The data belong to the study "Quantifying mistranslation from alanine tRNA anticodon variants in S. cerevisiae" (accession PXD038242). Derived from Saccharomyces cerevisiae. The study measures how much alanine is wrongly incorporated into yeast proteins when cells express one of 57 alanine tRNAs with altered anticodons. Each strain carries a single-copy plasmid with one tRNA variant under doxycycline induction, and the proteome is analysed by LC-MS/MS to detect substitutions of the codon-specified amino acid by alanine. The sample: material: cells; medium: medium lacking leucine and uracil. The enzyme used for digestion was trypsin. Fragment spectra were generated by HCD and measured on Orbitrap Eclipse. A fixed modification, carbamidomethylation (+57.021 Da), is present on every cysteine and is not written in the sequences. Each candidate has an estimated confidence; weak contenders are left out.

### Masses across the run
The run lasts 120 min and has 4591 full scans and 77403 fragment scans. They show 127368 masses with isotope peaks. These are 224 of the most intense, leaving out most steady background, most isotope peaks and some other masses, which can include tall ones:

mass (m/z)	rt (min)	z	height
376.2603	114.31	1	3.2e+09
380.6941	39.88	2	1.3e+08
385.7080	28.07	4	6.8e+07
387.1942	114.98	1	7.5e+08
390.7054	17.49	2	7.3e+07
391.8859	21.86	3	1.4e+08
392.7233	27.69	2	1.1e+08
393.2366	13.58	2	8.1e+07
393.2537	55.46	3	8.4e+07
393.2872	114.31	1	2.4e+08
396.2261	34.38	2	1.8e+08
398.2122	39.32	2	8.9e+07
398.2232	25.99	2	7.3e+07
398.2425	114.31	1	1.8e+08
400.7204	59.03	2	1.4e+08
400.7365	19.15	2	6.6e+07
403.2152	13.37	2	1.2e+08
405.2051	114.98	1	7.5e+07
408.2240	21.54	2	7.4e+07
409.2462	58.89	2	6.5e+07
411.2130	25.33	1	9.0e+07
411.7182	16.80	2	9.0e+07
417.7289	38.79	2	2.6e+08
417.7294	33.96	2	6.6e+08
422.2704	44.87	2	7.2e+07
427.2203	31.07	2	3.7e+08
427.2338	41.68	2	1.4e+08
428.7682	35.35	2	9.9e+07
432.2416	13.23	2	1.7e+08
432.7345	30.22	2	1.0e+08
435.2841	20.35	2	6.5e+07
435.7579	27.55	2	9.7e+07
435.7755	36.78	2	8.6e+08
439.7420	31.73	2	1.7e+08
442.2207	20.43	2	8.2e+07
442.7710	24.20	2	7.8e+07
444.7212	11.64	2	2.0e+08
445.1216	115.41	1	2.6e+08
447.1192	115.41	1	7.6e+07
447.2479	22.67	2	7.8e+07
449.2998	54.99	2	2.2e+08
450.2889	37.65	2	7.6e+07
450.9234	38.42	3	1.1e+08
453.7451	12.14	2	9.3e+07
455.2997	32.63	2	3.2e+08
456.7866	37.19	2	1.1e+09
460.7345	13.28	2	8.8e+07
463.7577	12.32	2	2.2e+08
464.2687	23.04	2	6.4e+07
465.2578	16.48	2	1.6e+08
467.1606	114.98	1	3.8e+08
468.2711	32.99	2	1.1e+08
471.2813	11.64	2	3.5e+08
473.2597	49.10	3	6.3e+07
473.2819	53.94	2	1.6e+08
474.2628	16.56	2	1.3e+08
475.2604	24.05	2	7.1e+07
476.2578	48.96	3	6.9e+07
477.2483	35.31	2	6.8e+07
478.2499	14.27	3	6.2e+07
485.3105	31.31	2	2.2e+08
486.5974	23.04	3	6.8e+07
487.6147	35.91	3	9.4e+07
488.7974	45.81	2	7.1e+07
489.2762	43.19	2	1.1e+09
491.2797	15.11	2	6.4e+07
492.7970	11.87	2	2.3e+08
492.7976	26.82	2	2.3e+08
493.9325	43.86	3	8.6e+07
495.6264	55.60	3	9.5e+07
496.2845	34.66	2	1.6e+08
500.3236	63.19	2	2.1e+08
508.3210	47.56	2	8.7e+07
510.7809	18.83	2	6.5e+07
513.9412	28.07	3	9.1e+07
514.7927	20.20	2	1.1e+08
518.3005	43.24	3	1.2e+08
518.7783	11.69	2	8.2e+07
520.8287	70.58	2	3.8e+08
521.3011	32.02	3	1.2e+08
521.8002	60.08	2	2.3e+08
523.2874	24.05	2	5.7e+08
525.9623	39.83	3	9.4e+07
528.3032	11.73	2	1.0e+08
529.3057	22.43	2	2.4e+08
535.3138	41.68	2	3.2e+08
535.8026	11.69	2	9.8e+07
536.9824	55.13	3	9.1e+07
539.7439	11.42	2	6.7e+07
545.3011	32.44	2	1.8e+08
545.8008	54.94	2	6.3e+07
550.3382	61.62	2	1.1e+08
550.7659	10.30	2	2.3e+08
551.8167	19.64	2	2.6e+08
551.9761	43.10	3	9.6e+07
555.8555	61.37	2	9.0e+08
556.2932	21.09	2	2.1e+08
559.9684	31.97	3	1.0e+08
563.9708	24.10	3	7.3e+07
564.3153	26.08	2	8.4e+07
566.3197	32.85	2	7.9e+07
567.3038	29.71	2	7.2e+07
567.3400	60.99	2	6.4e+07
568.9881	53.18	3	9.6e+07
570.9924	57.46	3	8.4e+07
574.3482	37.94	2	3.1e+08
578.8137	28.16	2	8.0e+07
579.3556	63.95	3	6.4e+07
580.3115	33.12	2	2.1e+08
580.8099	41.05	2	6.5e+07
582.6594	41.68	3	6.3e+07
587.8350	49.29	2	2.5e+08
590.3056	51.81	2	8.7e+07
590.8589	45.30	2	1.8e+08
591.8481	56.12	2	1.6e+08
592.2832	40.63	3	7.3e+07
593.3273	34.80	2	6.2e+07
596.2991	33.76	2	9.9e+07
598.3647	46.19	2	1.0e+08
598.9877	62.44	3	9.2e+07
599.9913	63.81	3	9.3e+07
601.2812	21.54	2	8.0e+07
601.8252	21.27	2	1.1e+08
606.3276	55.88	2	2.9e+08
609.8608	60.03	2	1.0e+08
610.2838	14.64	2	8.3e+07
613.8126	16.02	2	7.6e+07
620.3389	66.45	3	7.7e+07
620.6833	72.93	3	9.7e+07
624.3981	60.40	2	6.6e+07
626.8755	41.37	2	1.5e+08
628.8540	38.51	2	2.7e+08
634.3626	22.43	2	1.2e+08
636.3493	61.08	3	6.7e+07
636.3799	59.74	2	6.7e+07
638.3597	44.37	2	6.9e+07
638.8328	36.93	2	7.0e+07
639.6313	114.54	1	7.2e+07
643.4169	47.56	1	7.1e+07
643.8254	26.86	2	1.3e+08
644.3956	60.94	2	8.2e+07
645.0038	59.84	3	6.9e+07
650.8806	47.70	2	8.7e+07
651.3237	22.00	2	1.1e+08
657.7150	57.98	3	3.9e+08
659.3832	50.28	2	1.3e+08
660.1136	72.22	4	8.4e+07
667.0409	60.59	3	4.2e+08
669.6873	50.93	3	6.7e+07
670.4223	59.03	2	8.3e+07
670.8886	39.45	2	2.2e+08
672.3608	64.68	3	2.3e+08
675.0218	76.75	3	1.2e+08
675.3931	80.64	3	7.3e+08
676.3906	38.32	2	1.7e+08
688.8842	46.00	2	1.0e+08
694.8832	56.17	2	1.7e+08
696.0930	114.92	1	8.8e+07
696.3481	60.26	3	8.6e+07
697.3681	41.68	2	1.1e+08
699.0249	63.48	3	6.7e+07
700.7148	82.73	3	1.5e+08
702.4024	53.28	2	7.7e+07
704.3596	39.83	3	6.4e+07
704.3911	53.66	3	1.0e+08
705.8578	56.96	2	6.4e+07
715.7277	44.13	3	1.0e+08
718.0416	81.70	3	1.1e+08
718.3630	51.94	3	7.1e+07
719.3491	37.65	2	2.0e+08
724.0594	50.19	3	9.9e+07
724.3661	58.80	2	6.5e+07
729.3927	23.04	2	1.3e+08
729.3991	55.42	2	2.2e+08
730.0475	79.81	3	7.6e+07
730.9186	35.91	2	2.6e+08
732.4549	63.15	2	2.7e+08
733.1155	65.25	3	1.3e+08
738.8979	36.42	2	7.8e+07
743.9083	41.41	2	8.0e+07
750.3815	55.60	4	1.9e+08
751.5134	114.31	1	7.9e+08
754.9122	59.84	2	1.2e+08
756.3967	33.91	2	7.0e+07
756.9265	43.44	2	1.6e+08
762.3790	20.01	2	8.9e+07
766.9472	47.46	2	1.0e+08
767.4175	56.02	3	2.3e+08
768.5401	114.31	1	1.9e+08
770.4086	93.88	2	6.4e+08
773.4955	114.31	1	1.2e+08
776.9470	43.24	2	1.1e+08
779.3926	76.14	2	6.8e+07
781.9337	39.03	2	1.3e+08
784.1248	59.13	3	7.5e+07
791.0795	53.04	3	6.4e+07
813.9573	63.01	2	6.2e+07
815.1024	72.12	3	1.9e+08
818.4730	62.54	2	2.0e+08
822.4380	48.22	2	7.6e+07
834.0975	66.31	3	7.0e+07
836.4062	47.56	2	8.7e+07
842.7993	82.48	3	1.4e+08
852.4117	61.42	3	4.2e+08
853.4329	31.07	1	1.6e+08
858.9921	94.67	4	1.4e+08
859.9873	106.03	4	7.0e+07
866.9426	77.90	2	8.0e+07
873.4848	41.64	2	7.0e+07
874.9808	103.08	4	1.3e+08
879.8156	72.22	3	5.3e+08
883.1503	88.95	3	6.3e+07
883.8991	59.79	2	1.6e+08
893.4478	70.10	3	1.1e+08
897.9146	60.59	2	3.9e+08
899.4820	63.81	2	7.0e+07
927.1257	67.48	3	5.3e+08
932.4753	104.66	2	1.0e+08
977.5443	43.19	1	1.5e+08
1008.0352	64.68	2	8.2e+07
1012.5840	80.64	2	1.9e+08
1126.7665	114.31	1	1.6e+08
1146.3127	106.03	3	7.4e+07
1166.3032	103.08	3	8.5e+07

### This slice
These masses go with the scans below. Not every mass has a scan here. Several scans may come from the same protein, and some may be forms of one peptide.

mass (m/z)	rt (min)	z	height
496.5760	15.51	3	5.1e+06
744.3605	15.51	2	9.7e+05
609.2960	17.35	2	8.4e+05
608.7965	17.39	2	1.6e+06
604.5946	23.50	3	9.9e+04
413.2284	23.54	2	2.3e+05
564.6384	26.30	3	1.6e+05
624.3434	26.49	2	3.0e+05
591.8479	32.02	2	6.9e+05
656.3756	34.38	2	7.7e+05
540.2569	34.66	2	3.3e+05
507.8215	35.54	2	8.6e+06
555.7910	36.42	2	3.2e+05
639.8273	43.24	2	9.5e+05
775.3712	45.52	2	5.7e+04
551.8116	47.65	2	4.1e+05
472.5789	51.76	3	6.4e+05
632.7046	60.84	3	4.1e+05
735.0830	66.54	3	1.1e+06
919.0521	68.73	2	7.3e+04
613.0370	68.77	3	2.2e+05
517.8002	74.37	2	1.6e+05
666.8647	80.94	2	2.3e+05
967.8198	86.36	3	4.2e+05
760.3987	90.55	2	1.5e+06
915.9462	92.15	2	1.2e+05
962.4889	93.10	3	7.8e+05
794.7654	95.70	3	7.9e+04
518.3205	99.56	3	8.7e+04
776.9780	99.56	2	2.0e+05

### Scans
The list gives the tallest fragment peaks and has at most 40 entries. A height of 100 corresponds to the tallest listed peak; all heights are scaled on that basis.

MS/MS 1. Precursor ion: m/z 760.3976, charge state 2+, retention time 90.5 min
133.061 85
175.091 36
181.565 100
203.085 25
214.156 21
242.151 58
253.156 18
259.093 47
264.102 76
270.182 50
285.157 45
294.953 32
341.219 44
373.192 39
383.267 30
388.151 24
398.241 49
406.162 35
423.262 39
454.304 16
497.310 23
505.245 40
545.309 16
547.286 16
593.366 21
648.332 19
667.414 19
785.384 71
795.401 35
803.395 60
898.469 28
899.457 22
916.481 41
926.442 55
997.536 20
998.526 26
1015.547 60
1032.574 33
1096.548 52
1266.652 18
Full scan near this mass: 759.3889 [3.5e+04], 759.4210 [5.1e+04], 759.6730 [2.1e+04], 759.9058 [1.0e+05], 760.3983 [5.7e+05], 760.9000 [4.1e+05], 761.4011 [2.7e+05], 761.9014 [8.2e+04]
Fragment assignments:
ion	m/z
y1	133.061
internal AM-CO	175.091
internal AM	203.085
internal K(+42.01)A-CO	214.156
internal K(+42.01)A	242.151
b2	259.093
y2	264.102
internal VK(+42.01)	270.182
internal NK(+42.01)	285.157
internal VK(+42.01)A	341.219
internal K(+42.01)AM	373.192
internal K(+42.01)LV	383.267
b3-H2O	388.151
internal INK(+42.01)	398.241
b3	406.162
internal LVK(+42.01)A	454.304
internal NK(+42.01)LV	497.310
y4	505.245
internal FINK(+42.01)	545.309
b6-H2O	785.384
b6	803.395
b7-H2O	898.469
b7-NH3	899.457
b7	916.481
b8-H2O	997.536
b8-NH3	998.526
b8	1015.547
Candidate peptides:
1) EEFINK(+42.01)LVK(+42.01)AMN - 90%
Source protein: Large ribosomal subunit protein uL30B (RPL7B, Q12213)

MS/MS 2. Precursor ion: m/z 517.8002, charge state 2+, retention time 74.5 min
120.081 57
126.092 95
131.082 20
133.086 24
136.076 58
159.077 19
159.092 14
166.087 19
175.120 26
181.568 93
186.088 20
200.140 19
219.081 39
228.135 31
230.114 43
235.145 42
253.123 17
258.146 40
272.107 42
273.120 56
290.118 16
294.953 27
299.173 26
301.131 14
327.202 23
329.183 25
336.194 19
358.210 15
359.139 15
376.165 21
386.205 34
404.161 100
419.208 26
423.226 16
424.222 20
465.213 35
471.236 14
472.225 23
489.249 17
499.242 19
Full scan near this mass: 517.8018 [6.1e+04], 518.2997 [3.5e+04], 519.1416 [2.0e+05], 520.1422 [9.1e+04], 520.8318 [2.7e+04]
Fragment assignments:
ion	m/z
imm. F	120.081
imm. K(ac)-NH3	126.092
a2	131.082
b2	159.077
y1	166.087
b3	230.114
b4	329.183
y2	336.194
y3	423.226
Candidate peptides:
1) SAAVVALSK(+42.01)F - 85%
Source protein: Coatomer subunit gamma (SEC21, P32074)

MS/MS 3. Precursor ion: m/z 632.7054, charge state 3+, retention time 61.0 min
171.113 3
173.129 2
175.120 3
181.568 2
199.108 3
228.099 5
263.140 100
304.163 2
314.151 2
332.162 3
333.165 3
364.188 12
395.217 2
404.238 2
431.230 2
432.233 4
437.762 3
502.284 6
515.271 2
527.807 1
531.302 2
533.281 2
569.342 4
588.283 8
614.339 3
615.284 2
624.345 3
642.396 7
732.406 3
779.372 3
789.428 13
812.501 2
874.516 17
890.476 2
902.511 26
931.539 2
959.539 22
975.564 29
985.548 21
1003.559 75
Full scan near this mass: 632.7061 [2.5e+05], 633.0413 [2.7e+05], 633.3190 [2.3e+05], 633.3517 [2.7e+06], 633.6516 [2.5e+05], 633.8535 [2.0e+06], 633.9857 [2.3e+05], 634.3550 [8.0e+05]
Fragment assignments:
ion	m/z
a2	173.129
y1	175.120
y5	642.396
y6	812.501
Candidate peptides:
1) SLNSIANK(+42.01)TIK(+42.01)PISK(+42.01)R - 25%
Source protein: Intermediate cleaving peptidase 55 (ICP55, P40051), if the peptide is right

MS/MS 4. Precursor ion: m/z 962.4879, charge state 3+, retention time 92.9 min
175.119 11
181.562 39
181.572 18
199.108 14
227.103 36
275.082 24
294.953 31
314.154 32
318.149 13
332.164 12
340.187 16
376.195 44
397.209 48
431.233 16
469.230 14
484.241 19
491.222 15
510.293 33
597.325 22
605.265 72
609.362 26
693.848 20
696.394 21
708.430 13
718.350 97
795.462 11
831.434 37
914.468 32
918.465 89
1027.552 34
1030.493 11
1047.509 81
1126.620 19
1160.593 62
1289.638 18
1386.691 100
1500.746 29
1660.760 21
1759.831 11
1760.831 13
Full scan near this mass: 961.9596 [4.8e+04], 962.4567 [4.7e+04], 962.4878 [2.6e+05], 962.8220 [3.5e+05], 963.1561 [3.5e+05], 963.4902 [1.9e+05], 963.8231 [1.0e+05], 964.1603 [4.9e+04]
Fragment assignments:
ion	m/z
y1	175.119
internal PE-CO	199.108
internal PE	227.103
internal CN	275.082
b3-H2O	314.154
internal SMV	318.149
b3	332.164
internal PEL	340.187
y3	376.195
internal PEK(+42.01)	397.209
b4	431.233
internal PELE	469.230
internal SPEK(+42.01)	484.241
y4	491.222
internal PEK(+42.01)I	510.293
y5	605.265
internal PEK(+42.01)IV	609.362
y12^2	693.848
internal PEK(+42.01)IVV	708.430
y6	718.350
y7	831.434
b8	914.468
y8	918.465
b9	1027.552
y9	1047.509
b10	1126.620
y10	1160.593
y11	1289.638
y12	1386.691
y14	1660.760
y15	1759.831
y15 isotope	1760.831
Candidate peptides:
1) ISMVSPEK(+42.01)IVVCNPELESLINDSNR - 99%
Source protein: Coatomer subunit gamma (SEC21, P32074)

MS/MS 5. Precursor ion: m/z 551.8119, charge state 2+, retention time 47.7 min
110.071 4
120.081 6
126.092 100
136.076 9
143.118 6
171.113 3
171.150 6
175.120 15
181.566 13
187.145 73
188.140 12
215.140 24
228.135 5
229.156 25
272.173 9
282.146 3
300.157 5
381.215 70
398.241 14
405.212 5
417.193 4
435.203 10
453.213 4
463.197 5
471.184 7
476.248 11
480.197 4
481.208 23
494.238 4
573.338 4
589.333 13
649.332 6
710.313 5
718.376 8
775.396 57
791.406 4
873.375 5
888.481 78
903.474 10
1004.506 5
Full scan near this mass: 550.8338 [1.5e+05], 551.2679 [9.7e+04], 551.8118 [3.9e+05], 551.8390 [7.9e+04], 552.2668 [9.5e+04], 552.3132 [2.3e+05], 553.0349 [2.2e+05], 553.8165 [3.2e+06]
Fragment assignments:
ion	m/z
internal IG-CO	143.118
internal IG	171.113
y1	175.120
a2	187.145
b2	215.140
internal IGE-H2O	282.146
internal IGE	300.157
y3	405.212
y4	476.248
y5	589.333
y6	718.376
y7	775.396
y8	888.481
Candidate peptides:
1) TIIGEIATER - 99%
Source protein: Major facilitator superfamily domain-containing protein YCR023C (YCR023C, P25351)

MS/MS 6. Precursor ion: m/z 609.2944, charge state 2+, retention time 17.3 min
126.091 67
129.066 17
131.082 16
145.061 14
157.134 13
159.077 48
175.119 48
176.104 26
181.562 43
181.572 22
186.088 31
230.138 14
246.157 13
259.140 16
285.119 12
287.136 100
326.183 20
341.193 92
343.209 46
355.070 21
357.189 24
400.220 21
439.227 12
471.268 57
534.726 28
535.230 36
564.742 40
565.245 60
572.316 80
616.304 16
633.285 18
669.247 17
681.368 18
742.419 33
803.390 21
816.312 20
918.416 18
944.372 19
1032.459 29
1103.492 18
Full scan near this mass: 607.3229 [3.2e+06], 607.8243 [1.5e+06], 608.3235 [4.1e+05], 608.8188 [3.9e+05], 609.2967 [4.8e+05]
Fragment assignments:
ion	m/z
imm. K(ac)-NH3	126.091
a2	157.134
y1	175.119
y5	633.285
y6	803.390
y7	918.416
y8	1032.459
y9	1103.492
Candidate peptides:
1) IANDK(+42.01)DDEVR via the M+1 peak - 85%
Source protein: Coatomer subunit gamma (SEC21, P32074)

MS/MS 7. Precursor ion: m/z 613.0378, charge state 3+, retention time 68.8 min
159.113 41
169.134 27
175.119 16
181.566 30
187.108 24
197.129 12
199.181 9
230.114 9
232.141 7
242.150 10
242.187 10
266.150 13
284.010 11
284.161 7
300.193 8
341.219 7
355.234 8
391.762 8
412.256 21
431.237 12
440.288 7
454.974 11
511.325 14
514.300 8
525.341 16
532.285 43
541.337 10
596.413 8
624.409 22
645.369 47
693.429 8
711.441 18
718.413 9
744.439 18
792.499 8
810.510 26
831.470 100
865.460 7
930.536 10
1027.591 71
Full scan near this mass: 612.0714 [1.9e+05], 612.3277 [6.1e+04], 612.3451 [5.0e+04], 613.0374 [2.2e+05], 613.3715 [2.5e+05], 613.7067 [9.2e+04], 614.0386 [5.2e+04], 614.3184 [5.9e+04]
Fragment assignments:
ion	m/z
a2	159.113
internal VP-CO	169.134
y1	175.119
b2	187.108
internal VP	197.129
internal TQ	230.114
internal AK(+42.01)	242.150
internal PVS-H2O	266.150
internal PVS	284.161
b3	300.193
internal K(+42.01)K(+42.01)	341.219
internal IAK(+42.01)	355.234
internal AK(+42.01)K(+42.01)	412.256
y3	431.237
internal K(+42.01)K(+42.01)V	440.288
internal AK(+42.01)K(+42.01)V	511.325
y9^2	514.300
internal IAK(+42.01)K(+42.01)	525.341
y4	532.285
b5	541.337
y5	645.369
b6-H2O	693.429
b6	711.441
y6	744.439
b7-H2O	792.499
b7	810.510
y7	831.470
y8	930.536
y9	1027.591
Candidate peptides:
1) SVIAK(+42.01)K(+42.01)VPVSVLTQQR - 90%
Source protein: CTD kinase subunit alpha (CTK1, Q03957)

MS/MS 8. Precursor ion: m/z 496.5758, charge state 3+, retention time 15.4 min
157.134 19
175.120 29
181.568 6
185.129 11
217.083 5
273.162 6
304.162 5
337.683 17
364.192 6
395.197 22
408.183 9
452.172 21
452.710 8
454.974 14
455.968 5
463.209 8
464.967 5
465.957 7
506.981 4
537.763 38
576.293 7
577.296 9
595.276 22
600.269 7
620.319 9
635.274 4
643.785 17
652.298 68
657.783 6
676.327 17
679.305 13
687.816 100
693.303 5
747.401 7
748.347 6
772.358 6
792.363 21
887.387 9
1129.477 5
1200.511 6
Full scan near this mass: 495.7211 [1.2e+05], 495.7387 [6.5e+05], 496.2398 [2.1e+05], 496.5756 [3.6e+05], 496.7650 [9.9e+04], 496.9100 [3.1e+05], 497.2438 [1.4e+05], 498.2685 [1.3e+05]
Fragment assignments:
ion	m/z
a2	157.134
y1	175.120
b2	185.129
y4^2	273.162
y5^2	337.683
y6^2	395.197
y7^2	452.710
y8^2	537.763
y9^2	595.276
y10-NH3^2	643.785
y10^2	652.298
y11-NH3^2	679.305
y11^2	687.816
y6-NH3	772.358
y7-NH3	887.387
Candidate peptides:
1) IANDK(+42.01)DDEVRDR - 99%
Source protein: Coatomer subunit gamma (SEC21, P32074)

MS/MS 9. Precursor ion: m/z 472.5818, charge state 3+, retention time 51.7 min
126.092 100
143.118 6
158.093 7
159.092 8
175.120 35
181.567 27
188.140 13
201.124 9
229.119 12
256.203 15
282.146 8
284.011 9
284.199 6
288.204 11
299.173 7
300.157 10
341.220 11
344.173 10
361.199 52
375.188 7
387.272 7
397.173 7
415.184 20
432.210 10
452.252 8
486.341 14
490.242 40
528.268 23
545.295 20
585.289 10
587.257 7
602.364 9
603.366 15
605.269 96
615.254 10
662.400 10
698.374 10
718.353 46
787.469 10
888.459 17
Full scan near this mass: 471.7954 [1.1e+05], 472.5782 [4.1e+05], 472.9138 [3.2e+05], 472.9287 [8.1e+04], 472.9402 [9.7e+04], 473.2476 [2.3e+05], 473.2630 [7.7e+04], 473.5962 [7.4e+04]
Fragment assignments: -
Candidate peptides: none found

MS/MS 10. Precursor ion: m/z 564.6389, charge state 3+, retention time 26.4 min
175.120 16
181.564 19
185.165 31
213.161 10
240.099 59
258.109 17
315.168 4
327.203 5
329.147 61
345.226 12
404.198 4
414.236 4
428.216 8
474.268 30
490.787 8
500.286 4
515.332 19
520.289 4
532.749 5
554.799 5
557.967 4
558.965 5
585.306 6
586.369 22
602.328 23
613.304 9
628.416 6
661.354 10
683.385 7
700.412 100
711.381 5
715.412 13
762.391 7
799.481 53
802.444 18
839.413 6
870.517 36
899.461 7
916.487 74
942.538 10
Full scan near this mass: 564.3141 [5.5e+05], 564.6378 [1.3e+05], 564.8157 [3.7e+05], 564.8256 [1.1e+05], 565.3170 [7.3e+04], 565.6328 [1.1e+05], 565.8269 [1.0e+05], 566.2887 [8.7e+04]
Fragment assignments:
ion	m/z
y1	175.120
b7^2	404.198
y4	515.332
b9^2	532.749
precursor-NH3^3	558.965
b5	613.304
y5	628.416
y8	942.538
Candidate peptides:
1) DRNNLHGQELGK(+42.01)IR - 90%
Source protein: Transcription initiation factor IIF subunit beta (TFG2, P41896)

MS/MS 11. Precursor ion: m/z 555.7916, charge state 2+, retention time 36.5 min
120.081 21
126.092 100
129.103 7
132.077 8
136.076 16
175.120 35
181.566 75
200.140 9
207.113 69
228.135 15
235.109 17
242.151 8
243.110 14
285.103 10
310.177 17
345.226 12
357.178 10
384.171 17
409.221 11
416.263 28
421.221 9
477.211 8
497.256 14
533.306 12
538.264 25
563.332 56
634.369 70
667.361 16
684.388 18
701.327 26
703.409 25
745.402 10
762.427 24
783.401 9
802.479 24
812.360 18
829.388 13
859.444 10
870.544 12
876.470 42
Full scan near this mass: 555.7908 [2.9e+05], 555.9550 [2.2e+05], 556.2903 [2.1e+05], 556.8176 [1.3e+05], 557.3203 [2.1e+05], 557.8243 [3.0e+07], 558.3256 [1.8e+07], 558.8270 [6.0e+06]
Fragment assignments:
ion	m/z
imm. F	120.081
imm. K(ac)-NH3	126.092
y1	175.120
a2	207.113
b2	235.109
internal AK(+42.01)	242.151
internal NQ	243.110
y2	345.226
y3	416.263
b4	477.211
y4	563.332
y5	634.369
y6-NH3	745.402
y6	762.427
y7-NH3	859.444
y7	876.470
Candidate peptides:
1) SFNQAFAK(+42.01)R - 99%
Source protein: Intermediate cleaving peptidase 55 (ICP55, P40051)

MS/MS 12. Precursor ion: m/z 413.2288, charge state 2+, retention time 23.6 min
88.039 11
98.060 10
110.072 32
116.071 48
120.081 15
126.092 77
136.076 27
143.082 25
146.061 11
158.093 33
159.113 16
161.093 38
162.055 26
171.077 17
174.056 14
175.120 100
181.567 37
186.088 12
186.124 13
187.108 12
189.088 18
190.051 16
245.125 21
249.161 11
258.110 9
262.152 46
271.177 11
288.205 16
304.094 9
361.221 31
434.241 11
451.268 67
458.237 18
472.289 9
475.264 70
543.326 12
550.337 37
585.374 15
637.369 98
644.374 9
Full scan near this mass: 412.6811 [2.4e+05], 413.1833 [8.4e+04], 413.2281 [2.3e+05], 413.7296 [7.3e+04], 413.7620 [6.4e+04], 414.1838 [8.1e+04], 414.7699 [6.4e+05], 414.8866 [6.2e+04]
Fragment assignments:
ion	m/z
imm. Y	136.076
y1-NH3	158.093
internal SV-CO	159.113
a2	161.093
b2-H2O	171.077
y1	175.120
internal SV	187.108
b2	189.088
b3-H2O	258.110
y2-NH3	271.177
y2	288.205
y3-NH3	434.241
y3	451.268
y4	550.337
y5	637.369
Candidate peptides:
1) STSVYLR - 99%
Source protein: CTD kinase subunit alpha (CTK1, Q03957)

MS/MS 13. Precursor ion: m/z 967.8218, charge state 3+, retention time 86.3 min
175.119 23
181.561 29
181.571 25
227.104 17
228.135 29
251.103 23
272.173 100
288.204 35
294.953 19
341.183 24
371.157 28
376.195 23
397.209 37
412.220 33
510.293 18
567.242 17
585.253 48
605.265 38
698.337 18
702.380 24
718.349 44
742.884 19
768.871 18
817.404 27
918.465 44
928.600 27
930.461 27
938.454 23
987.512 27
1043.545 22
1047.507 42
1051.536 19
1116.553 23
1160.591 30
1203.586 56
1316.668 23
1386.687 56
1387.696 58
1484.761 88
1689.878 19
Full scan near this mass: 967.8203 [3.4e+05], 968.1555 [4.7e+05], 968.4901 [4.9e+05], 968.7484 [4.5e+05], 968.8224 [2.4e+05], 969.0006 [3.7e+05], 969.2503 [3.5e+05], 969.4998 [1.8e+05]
Relative to scan 4, this peptide measures about 16.00 Da heavier. Recurring here: that scan's y1, y3, y5, y6, y8, y9, y10 and y12. Moved by the same mass: that scan's b8 to 930.461, b9 to 1043.545.
Fragment assignments:
ion	m/z
y1	175.119
y3	376.195
internal PEK(+42.01)	397.209
internal PEK(+42.01)I	510.293
y5	605.265
y6	718.349
y8	918.465
b8	930.461
b9	1043.545
y9	1047.507
y10	1160.591
y12	1386.687
y12 isotope	1387.696
Candidate peptides:
1) ISM(+15.99)VSPEK(+42.01)IVVCNPELESLINDSNR - 90%
Source protein: Coatomer subunit gamma (SEC21, P32074)

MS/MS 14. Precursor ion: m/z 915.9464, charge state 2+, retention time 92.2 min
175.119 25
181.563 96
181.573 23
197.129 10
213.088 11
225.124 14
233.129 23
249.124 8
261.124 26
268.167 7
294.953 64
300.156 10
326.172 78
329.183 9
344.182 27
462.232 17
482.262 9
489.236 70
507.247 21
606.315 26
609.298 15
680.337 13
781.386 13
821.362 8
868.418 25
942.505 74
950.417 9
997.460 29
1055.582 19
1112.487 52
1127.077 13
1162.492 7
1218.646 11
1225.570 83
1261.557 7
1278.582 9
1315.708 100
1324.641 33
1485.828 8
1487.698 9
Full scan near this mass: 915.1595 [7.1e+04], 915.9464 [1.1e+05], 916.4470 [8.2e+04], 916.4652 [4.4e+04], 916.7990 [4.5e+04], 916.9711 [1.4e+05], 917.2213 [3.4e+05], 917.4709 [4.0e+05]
Fragment assignments:
ion	m/z
y1	175.119
b2-H2O	225.124
b3-H2O	326.172
b3	344.182
y4	462.232
b4-H2O	489.236
b4	507.247
b5	606.315
y5	609.298
y6	680.337
y7	781.386
y8	868.418
y9	997.460
y10	1112.487
y11	1225.570
y12	1324.641
y13	1487.698
Candidate peptides:
1) (+42.01)-SLTYVLDESTAFSAER - 90%
Source protein: Coatomer subunit gamma (SEC21, P32074)

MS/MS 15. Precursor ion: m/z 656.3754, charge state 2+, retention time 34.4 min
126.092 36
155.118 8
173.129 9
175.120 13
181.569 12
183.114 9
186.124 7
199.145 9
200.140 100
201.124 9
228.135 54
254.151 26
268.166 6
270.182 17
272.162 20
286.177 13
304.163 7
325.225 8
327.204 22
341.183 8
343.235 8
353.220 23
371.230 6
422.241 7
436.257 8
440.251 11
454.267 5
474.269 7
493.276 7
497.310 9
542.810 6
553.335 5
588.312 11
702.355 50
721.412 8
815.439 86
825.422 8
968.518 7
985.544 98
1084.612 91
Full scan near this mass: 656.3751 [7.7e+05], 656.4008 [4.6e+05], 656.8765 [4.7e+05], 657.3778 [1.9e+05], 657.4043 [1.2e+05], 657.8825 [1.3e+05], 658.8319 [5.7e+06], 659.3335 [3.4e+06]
Fragment assignments:
ion	m/z
imm. K(ac)-NH3	126.092
y1	175.120
a2	200.140
b2	228.135
internal VK(+42.01)	270.182
y2	304.163
b3	327.204
y3	474.269
y7^2	493.276
b4	497.310
y8^2	542.810
y4	588.312
y5	702.355
y6	815.439
y7-NH3	968.518
y7	985.544
y8	1084.612
Candidate peptides:
1) NIVK(+42.01)LNNK(+42.01)ER - 90%
Source protein: Transcription initiation factor IIF subunit beta (TFG2, P41896)

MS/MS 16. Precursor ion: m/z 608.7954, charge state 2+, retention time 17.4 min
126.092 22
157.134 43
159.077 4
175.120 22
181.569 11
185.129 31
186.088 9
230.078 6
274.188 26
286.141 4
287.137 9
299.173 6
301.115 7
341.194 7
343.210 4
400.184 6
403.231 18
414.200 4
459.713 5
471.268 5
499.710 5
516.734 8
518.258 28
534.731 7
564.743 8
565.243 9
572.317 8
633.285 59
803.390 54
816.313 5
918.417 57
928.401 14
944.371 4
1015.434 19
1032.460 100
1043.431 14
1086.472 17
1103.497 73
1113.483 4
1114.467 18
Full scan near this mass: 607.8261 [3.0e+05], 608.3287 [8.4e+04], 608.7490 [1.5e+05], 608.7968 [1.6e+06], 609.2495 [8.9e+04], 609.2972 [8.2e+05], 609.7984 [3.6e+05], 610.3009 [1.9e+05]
Relative to scan 8, this peptide measures about 271.13 Da lighter. Shared peaks include scan 8's b2 and y1. Shifted by that mass, divided by the ion's charge: scan 8's y9^2 to 459.713 (y7^2 here), y10^2 to 516.734 (y8^2 here).
Fragment assignments:
ion	m/z
imm. K(ac)-NH3	126.092
a2	157.134
y1	175.120
b2	185.129
internal AN	186.088
internal ND	230.078
y2	274.188
internal DK(+42.01)	286.141
b3	299.173
internal AND	301.115
internal NDK(+42.01)	400.184
y3	403.231
b4	414.200
y7^2	459.713
y8^2	516.734
y4	518.258
y5	633.285
y6	803.390
y7	918.417
y8-NH3	1015.434
y8	1032.460
y9-NH3	1086.472
y9	1103.497
Candidate peptides:
1) IANDK(+42.01)DDEVR - 99%
Source protein: Coatomer subunit gamma (SEC21, P32074)

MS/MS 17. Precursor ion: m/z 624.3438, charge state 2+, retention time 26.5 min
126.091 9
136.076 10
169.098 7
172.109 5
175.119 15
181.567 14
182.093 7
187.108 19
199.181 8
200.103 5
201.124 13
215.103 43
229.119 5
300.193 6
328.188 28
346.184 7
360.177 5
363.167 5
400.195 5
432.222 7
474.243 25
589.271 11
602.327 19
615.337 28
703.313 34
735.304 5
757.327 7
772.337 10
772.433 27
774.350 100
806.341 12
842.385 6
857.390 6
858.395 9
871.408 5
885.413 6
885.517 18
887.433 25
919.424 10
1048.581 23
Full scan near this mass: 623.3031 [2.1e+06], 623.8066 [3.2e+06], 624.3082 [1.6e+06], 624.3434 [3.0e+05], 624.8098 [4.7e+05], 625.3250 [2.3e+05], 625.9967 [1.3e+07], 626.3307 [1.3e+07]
Fragment assignments:
ion	m/z
imm. K(ac)-NH3	126.091
imm. Y	136.076
a2	172.109
y1	175.119
b2-H2O	182.093
b2	200.103
b3	363.167
y3	432.222
y4	602.327
precursor-H2O^2	615.337
y5	772.433
y6	885.517
y7	1048.581
Candidate peptides:
1) QAYLK(+42.01)K(+42.01)QER - 90%
Source protein: Transcription initiation factor IIF subunit beta (TFG2, P41896)

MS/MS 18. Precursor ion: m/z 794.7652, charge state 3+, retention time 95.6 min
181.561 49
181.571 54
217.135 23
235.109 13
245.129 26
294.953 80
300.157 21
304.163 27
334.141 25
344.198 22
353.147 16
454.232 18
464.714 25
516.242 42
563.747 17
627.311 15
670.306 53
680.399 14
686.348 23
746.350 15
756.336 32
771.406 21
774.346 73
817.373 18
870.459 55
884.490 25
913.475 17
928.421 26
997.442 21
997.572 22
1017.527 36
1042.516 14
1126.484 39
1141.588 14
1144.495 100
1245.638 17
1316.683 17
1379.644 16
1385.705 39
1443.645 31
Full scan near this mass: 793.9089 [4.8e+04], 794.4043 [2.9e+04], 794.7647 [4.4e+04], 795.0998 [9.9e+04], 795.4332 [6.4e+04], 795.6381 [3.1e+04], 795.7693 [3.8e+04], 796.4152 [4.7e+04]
Fragment assignments:
ion	m/z
y2	304.163
internal PFV	344.198
internal PGK(+42.01)E	454.232
y4	516.242
internal PGK(+42.01)EII	680.399
y5	686.348
b6	771.406
b7	884.490
y7	913.475
b8	997.572
y8	1042.516
y9	1141.588
y11	1385.705
Candidate peptides:
1) K(+42.01)FPGK(+42.01)EIIPFVENLK(+42.01)PDER - 90%
Source protein: Putative lipase YDR444W (YDR444W, Q04093)

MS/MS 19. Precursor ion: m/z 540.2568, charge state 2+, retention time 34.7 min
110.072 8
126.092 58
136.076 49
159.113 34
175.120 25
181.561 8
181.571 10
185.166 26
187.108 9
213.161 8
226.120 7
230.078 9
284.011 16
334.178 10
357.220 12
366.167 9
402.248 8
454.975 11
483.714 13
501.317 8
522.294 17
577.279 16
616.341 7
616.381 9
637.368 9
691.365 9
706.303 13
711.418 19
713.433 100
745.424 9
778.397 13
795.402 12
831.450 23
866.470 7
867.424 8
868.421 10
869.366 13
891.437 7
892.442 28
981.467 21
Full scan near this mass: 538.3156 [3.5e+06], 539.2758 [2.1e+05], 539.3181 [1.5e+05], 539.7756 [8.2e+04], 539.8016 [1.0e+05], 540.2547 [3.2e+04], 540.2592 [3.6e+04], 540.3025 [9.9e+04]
Fragment assignments: -
Candidate peptides: unidentified

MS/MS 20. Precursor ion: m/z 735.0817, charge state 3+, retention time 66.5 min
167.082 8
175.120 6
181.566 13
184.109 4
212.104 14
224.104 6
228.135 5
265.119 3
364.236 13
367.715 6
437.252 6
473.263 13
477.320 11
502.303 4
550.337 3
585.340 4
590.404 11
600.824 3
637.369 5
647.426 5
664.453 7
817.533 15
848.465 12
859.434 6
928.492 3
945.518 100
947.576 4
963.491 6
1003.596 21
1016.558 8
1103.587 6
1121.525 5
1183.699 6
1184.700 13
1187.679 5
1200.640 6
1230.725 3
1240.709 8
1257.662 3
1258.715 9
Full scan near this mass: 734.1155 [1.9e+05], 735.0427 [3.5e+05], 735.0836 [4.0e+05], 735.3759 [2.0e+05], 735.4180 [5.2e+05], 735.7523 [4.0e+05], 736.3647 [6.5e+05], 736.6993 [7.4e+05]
Fragment assignments:
ion	m/z
y1	175.120
internal PN-CO	184.109
internal PN	212.104
internal GK(+42.01)	228.135
b3	364.236
y6^2	367.715
y3	437.252
y8^2	473.263
b4	477.320
b9^2	502.303
y4	550.337
b11-H2O^2	585.340
b5	590.404
y11^2	600.824
y5	637.369
b6	647.426
b7	817.533
y7	848.465
y8-NH3	928.492
y8	945.518
b9	1003.596
y9	1016.558
y10	1103.587
b11	1187.679
y11	1200.640
a12	1230.725
b12-H2O	1240.709
y12	1257.662
b12	1258.715
Candidate peptides:
1) ILHLLGK(+42.01)EGPSAPNPSLYVR - 99%
Source protein: Coatomer subunit gamma (SEC21, P32074)

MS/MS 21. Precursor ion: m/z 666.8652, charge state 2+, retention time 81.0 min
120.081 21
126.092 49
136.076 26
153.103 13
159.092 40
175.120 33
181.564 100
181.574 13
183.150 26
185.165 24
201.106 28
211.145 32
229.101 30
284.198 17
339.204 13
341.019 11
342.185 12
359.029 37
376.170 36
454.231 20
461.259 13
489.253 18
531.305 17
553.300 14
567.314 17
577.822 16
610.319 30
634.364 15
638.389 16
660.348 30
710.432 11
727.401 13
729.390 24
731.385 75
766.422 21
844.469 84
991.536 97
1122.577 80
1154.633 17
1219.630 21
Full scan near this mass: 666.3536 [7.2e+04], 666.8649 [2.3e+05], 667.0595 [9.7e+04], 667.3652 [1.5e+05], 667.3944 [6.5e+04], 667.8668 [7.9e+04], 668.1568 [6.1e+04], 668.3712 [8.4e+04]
Fragment assignments:
ion	m/z
imm. F	120.081
imm. K(ac)-NH3	126.092
imm. W	159.092
y1	175.120
a2	183.150
internal PM-CO	201.106
b2	211.145
internal PM	229.101
b3	342.185
internal PMF	376.170
a4	461.259
b4	489.253
y3	531.305
y9^2	610.319
y4	660.348
y5	731.385
y6	844.469
y7	991.536
y8	1122.577
y9	1219.630
Candidate peptides:
1) LPMFLAEK(+42.01)WR - 99%
Source protein: Transcription initiation factor IIF subunit beta (TFG2, P41896)

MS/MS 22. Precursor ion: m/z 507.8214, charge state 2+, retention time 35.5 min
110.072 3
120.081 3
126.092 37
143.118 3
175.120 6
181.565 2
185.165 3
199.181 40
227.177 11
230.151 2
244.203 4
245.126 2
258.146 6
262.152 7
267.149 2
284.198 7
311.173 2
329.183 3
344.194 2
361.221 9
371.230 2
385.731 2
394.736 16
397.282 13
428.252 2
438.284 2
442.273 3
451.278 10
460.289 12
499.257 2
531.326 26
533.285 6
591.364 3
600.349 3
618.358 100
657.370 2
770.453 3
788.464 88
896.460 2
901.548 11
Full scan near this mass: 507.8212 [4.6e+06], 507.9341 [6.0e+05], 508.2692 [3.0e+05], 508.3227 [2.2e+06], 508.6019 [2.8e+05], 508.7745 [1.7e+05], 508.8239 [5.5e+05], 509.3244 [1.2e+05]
Fragment assignments:
ion	m/z
imm. K(ac)-NH3	126.092
imm. K(ac)	143.118
y1	175.120
a2	199.181
b2	227.177
internal K(+42.01)S-CO	230.151
y2-NH3	245.126
internal K(+42.01)S	258.146
y2	262.152
internal LK(+42.01)	284.198
internal K(+42.01)SA-H2O	311.173
internal K(+42.01)SA	329.183
y3-NH3	344.194
y3	361.221
internal LK(+42.01)S	371.230
y7-H2O^2	385.731
y7^2	394.736
b3	397.282
internal K(+42.01)SAV	428.252
y8^2	451.278
y4	460.289
y5	531.326
y6-H2O	600.349
y6	618.358
y7-H2O	770.453
y7	788.464
y8	901.548
Candidate peptides:
1) LLK(+42.01)SAVVSR - 99%
Source protein: Coatomer subunit gamma (SEC21, P32074)

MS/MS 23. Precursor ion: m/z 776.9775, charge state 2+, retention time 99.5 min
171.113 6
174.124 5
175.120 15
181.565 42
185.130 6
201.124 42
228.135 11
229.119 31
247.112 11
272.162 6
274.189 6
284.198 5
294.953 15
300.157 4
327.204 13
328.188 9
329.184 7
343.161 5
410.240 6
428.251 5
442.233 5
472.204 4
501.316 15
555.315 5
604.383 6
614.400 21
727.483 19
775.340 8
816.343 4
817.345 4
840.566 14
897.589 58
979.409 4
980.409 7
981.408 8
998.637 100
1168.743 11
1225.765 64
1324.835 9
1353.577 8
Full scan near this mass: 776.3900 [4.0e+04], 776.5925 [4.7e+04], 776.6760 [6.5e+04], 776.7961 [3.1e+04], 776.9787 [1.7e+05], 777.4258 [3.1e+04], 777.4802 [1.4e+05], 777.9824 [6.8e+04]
Fragment assignments:
ion	m/z
internal GL	171.113
y1	175.120
a2	201.124
internal GK(+42.01)	228.135
b2	229.119
internal K(+42.01)T	272.162
y2	274.189
internal GLL	284.198
internal VGK(+42.01)	327.204
b3	328.188
internal GK(+42.01)T	329.184
internal VGK(+42.01)T	428.251
y4	501.316
b5	555.315
y11-H2O^2	604.383
y5	614.400
y6	727.483
y7	840.566
y8	897.589
y9	998.637
y10	1168.743
y11	1225.765
y12	1324.835
Candidate peptides:
1) DIVGK(+42.01)TGLLLNLVR - 99%
Source protein: GTPase-GDP dissociation stimulator BEM4 (BEM4, P39011)

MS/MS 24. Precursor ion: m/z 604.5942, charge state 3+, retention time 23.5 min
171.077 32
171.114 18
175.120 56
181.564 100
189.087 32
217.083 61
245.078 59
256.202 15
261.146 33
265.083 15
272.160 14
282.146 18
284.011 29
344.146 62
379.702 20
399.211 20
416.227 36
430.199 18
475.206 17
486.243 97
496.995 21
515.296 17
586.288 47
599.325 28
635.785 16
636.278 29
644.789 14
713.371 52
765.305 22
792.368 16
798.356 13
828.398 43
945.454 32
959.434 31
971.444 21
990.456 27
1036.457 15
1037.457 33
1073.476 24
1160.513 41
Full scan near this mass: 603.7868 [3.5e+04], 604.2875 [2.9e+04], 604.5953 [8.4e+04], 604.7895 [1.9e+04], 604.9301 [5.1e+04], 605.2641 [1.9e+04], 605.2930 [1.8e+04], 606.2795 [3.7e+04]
Fragment assignments:
ion	m/z
y1	175.120
a2	189.087
b2	217.083
y3	399.211
y4	486.243
y5	599.325
y11-H2O^2	635.785
y11-NH3^2	636.278
y11^2	644.789
y6	713.371
y14^2	798.356
y7	828.398
y8	959.434
y9	1073.476
y10	1160.513
Candidate peptides:
1) TDSGYQSNMDNISSHR - 99%
Source protein: CTD kinase subunit alpha (CTK1, Q03957)

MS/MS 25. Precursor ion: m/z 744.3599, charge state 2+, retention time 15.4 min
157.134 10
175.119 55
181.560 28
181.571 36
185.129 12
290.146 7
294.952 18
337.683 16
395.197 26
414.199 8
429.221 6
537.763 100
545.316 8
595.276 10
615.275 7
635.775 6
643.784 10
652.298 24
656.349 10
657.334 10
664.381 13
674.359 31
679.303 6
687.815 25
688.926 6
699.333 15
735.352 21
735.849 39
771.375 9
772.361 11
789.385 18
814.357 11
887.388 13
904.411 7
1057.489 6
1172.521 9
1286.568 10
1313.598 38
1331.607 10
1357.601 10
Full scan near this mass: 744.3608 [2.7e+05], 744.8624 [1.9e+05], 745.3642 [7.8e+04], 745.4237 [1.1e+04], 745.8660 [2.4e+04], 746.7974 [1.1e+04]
Same neutral mass as scan 8, in a different charge state and at about the same time. Shared peaks include that scan's b2, y1, y6^2, y8^2, y9^2, y10^2 and y11^2.
Fragment assignments:
ion	m/z
a2	157.134
y1	175.119
b2	185.129
y2	290.146
y6^2	395.197
b4	414.199
y3-NH3	429.221
y8^2	537.763
y4	545.316
y9^2	595.276
y10-NH3^2	643.784
y10^2	652.298
y5-H2O	656.349
y5-NH3	657.334
y5	674.359
y11-NH3^2	679.303
y11^2	687.815
b6	699.333
precursor-H2O^2	735.352
precursor-NH3^2	735.849
y6-H2O	771.375
y6-NH3	772.361
y6	789.385
b7	814.357
y7-NH3	887.388
y7	904.411
y8-NH3	1057.489
y9-NH3	1172.521
y10-NH3	1286.568
b11	1313.598
y11-NH3	1357.601
Candidate peptides:
1) IANDK(+42.01)DDEVRDR - 99%
Source protein: Coatomer subunit gamma (SEC21, P32074)

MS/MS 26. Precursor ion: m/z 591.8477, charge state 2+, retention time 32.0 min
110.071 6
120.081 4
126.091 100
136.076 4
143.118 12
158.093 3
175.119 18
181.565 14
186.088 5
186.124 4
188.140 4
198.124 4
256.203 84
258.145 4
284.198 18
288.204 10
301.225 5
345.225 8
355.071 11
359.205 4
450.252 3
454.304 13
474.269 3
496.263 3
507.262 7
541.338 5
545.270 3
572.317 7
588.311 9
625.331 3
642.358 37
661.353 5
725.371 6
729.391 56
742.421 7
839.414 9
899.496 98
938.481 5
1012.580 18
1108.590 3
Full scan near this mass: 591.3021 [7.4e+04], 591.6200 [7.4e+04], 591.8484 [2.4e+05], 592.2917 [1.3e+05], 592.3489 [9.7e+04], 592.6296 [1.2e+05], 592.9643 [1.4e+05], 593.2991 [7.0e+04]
Fragment assignments:
ion	m/z
imm. K(ac)-NH3	126.091
a1	143.118
y1-NH3	158.093
y1	175.119
a2	256.203
internal K(+42.01)S	258.145
b2	284.198
y2	288.204
y7^2	450.252
b3	454.304
b4	541.338
y5-NH3	625.331
y5	642.358
y6	729.391
y7	899.496
y8	1012.580
Candidate peptides:
1) K(+42.01)IK(+42.01)SPQELR - 90%
Source protein: Intermediate cleaving peptidase 55 (ICP55, P40051)

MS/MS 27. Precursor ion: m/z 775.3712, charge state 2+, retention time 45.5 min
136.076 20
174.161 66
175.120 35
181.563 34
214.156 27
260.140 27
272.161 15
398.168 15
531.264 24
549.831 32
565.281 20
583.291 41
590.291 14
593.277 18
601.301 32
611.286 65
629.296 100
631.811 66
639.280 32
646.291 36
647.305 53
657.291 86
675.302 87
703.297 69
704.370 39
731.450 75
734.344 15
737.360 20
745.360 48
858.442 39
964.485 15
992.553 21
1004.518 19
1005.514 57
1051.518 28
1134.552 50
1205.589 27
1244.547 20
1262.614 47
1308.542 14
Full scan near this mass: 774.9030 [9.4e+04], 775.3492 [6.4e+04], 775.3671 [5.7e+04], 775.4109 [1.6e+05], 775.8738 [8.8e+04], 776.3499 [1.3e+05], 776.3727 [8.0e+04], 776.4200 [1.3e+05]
Fragment assignments:
ion	m/z
y1	175.120
a2	260.140
b9^2	531.264
y10^2	583.291
y5	590.291
y11^2	631.811
y6	737.360
y8	964.485
y9	1051.518
y11	1262.614
Candidate peptides:
1) TWPNSGK(+42.01)FTDAQR - 90%
Source protein: Intermediate cleaving peptidase 55 (ICP55, P40051)

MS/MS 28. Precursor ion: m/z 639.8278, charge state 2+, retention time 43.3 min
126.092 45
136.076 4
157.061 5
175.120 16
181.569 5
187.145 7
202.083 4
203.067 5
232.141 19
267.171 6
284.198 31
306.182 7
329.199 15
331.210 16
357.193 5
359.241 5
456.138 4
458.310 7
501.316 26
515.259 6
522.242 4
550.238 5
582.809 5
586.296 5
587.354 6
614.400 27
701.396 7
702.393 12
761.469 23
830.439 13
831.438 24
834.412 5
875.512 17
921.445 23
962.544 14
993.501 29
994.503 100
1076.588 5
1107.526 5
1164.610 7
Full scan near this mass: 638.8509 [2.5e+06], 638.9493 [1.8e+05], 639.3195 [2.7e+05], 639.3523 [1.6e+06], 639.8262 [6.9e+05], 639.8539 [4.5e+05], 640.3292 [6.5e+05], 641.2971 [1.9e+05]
Fragment assignments:
ion	m/z
imm. K(ac)-NH3	126.092
y1	175.120
b2	203.067
y2	232.141
y3	331.210
y4	501.316
b9-H2O^2	515.259
y5	614.400
y6	761.469
y7	875.512
y8	962.544
y9	1076.588
Candidate peptides:
1) SDNSNFLK(+42.01)VGR - 99%
Source protein: Transcription initiation factor IIF subunit beta (TFG2, P41896)

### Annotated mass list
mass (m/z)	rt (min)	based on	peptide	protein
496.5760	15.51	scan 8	IANDK(+42.01)DDEVRDR	SEC21
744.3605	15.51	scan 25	IANDK(+42.01)DDEVRDR	SEC21
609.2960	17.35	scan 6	IANDK(+42.01)DDEVR via the M+1 peak	SEC21
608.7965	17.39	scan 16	IANDK(+42.01)DDEVR	SEC21
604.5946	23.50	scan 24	TDSGYQSNMDNISSHR	CTK1
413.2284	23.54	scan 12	STSVYLR	CTK1
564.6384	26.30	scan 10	DRNNLHGQELGK(+42.01)IR	TFG2
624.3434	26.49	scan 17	QAYLK(+42.01)K(+42.01)QER	TFG2
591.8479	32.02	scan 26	K(+42.01)IK(+42.01)SPQELR	ICP55
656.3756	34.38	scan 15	NIVK(+42.01)LNNK(+42.01)ER	TFG2
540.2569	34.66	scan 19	unlabelled	-
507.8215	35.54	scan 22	LLK(+42.01)SAVVSR	SEC21
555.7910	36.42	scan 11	SFNQAFAK(+42.01)R	ICP55
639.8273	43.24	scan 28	SDNSNFLK(+42.01)VGR	TFG2
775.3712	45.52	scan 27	TWPNSGK(+42.01)FTDAQR	ICP55
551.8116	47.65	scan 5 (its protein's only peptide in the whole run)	TIIGEIATER	YCR023C (rests on one peptide)
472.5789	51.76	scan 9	unlabelled	-
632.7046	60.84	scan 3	SLNSIANK(+42.01)TIK(+42.01)PISK(+42.01)R (only a guess)	ICP55, if the peptide is right
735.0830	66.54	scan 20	ILHLLGK(+42.01)EGPSAPNPSLYVR	SEC21
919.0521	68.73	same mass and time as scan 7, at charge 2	SVIAK(+42.01)K(+42.01)VPVSVLTQQR	CTK1
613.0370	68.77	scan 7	SVIAK(+42.01)K(+42.01)VPVSVLTQQR	CTK1
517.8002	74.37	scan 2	SAAVVALSK(+42.01)F	SEC21
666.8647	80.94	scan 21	LPMFLAEK(+42.01)WR	TFG2
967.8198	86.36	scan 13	ISM(+15.99)VSPEK(+42.01)IVVCNPELESLINDSNR	SEC21
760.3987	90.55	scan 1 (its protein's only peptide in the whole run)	EEFINK(+42.01)LVK(+42.01)AMN	RPL7B (rests on one peptide)
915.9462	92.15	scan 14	(+42.01)-SLTYVLDESTAFSAER	SEC21
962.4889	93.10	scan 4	ISMVSPEK(+42.01)IVVCNPELESLINDSNR	SEC21
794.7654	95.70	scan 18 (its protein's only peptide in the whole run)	K(+42.01)FPGK(+42.01)EIIPFVENLK(+42.01)PDER	YDR444W (rests on one peptide)
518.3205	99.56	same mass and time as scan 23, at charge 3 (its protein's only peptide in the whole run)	DIVGK(+42.01)TGLLLNLVR	BEM4 (rests on one peptide)
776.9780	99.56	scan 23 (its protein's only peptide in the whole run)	DIVGK(+42.01)TGLLLNLVR	BEM4 (rests on one peptide)

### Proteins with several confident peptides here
- Scans 2, 4, 6, 8, 13, 14, 16, 20, 22 and 25: 7 peptides of Coatomer subunit gamma (SEC21, P32074). These scans cover residues 124-148, 332-356, 474-493, 508-517 and 537-548 of its 935 residues.
- Scans 7, 12 and 24: 3 peptides of CTD kinase subunit alpha (CTK1, Q03957). These scans cover residues 43-58 and 163-185 of its 528 residues.
- Scans 10, 15, 17, 21 and 28: 5 peptides of Transcription initiation factor IIF subunit beta (TFG2, P41896). These scans cover residues 73-96, 159-167, 242-251 and 272-282 of its 400 residues.
- Scans 11, 26 and 27: 3 peptides of Intermediate cleaving peptidase 55 (ICP55, P40051). These scans cover residues 243-251, 263-271 and 342-354 of its 511 residues. Scan 3 may belong here too.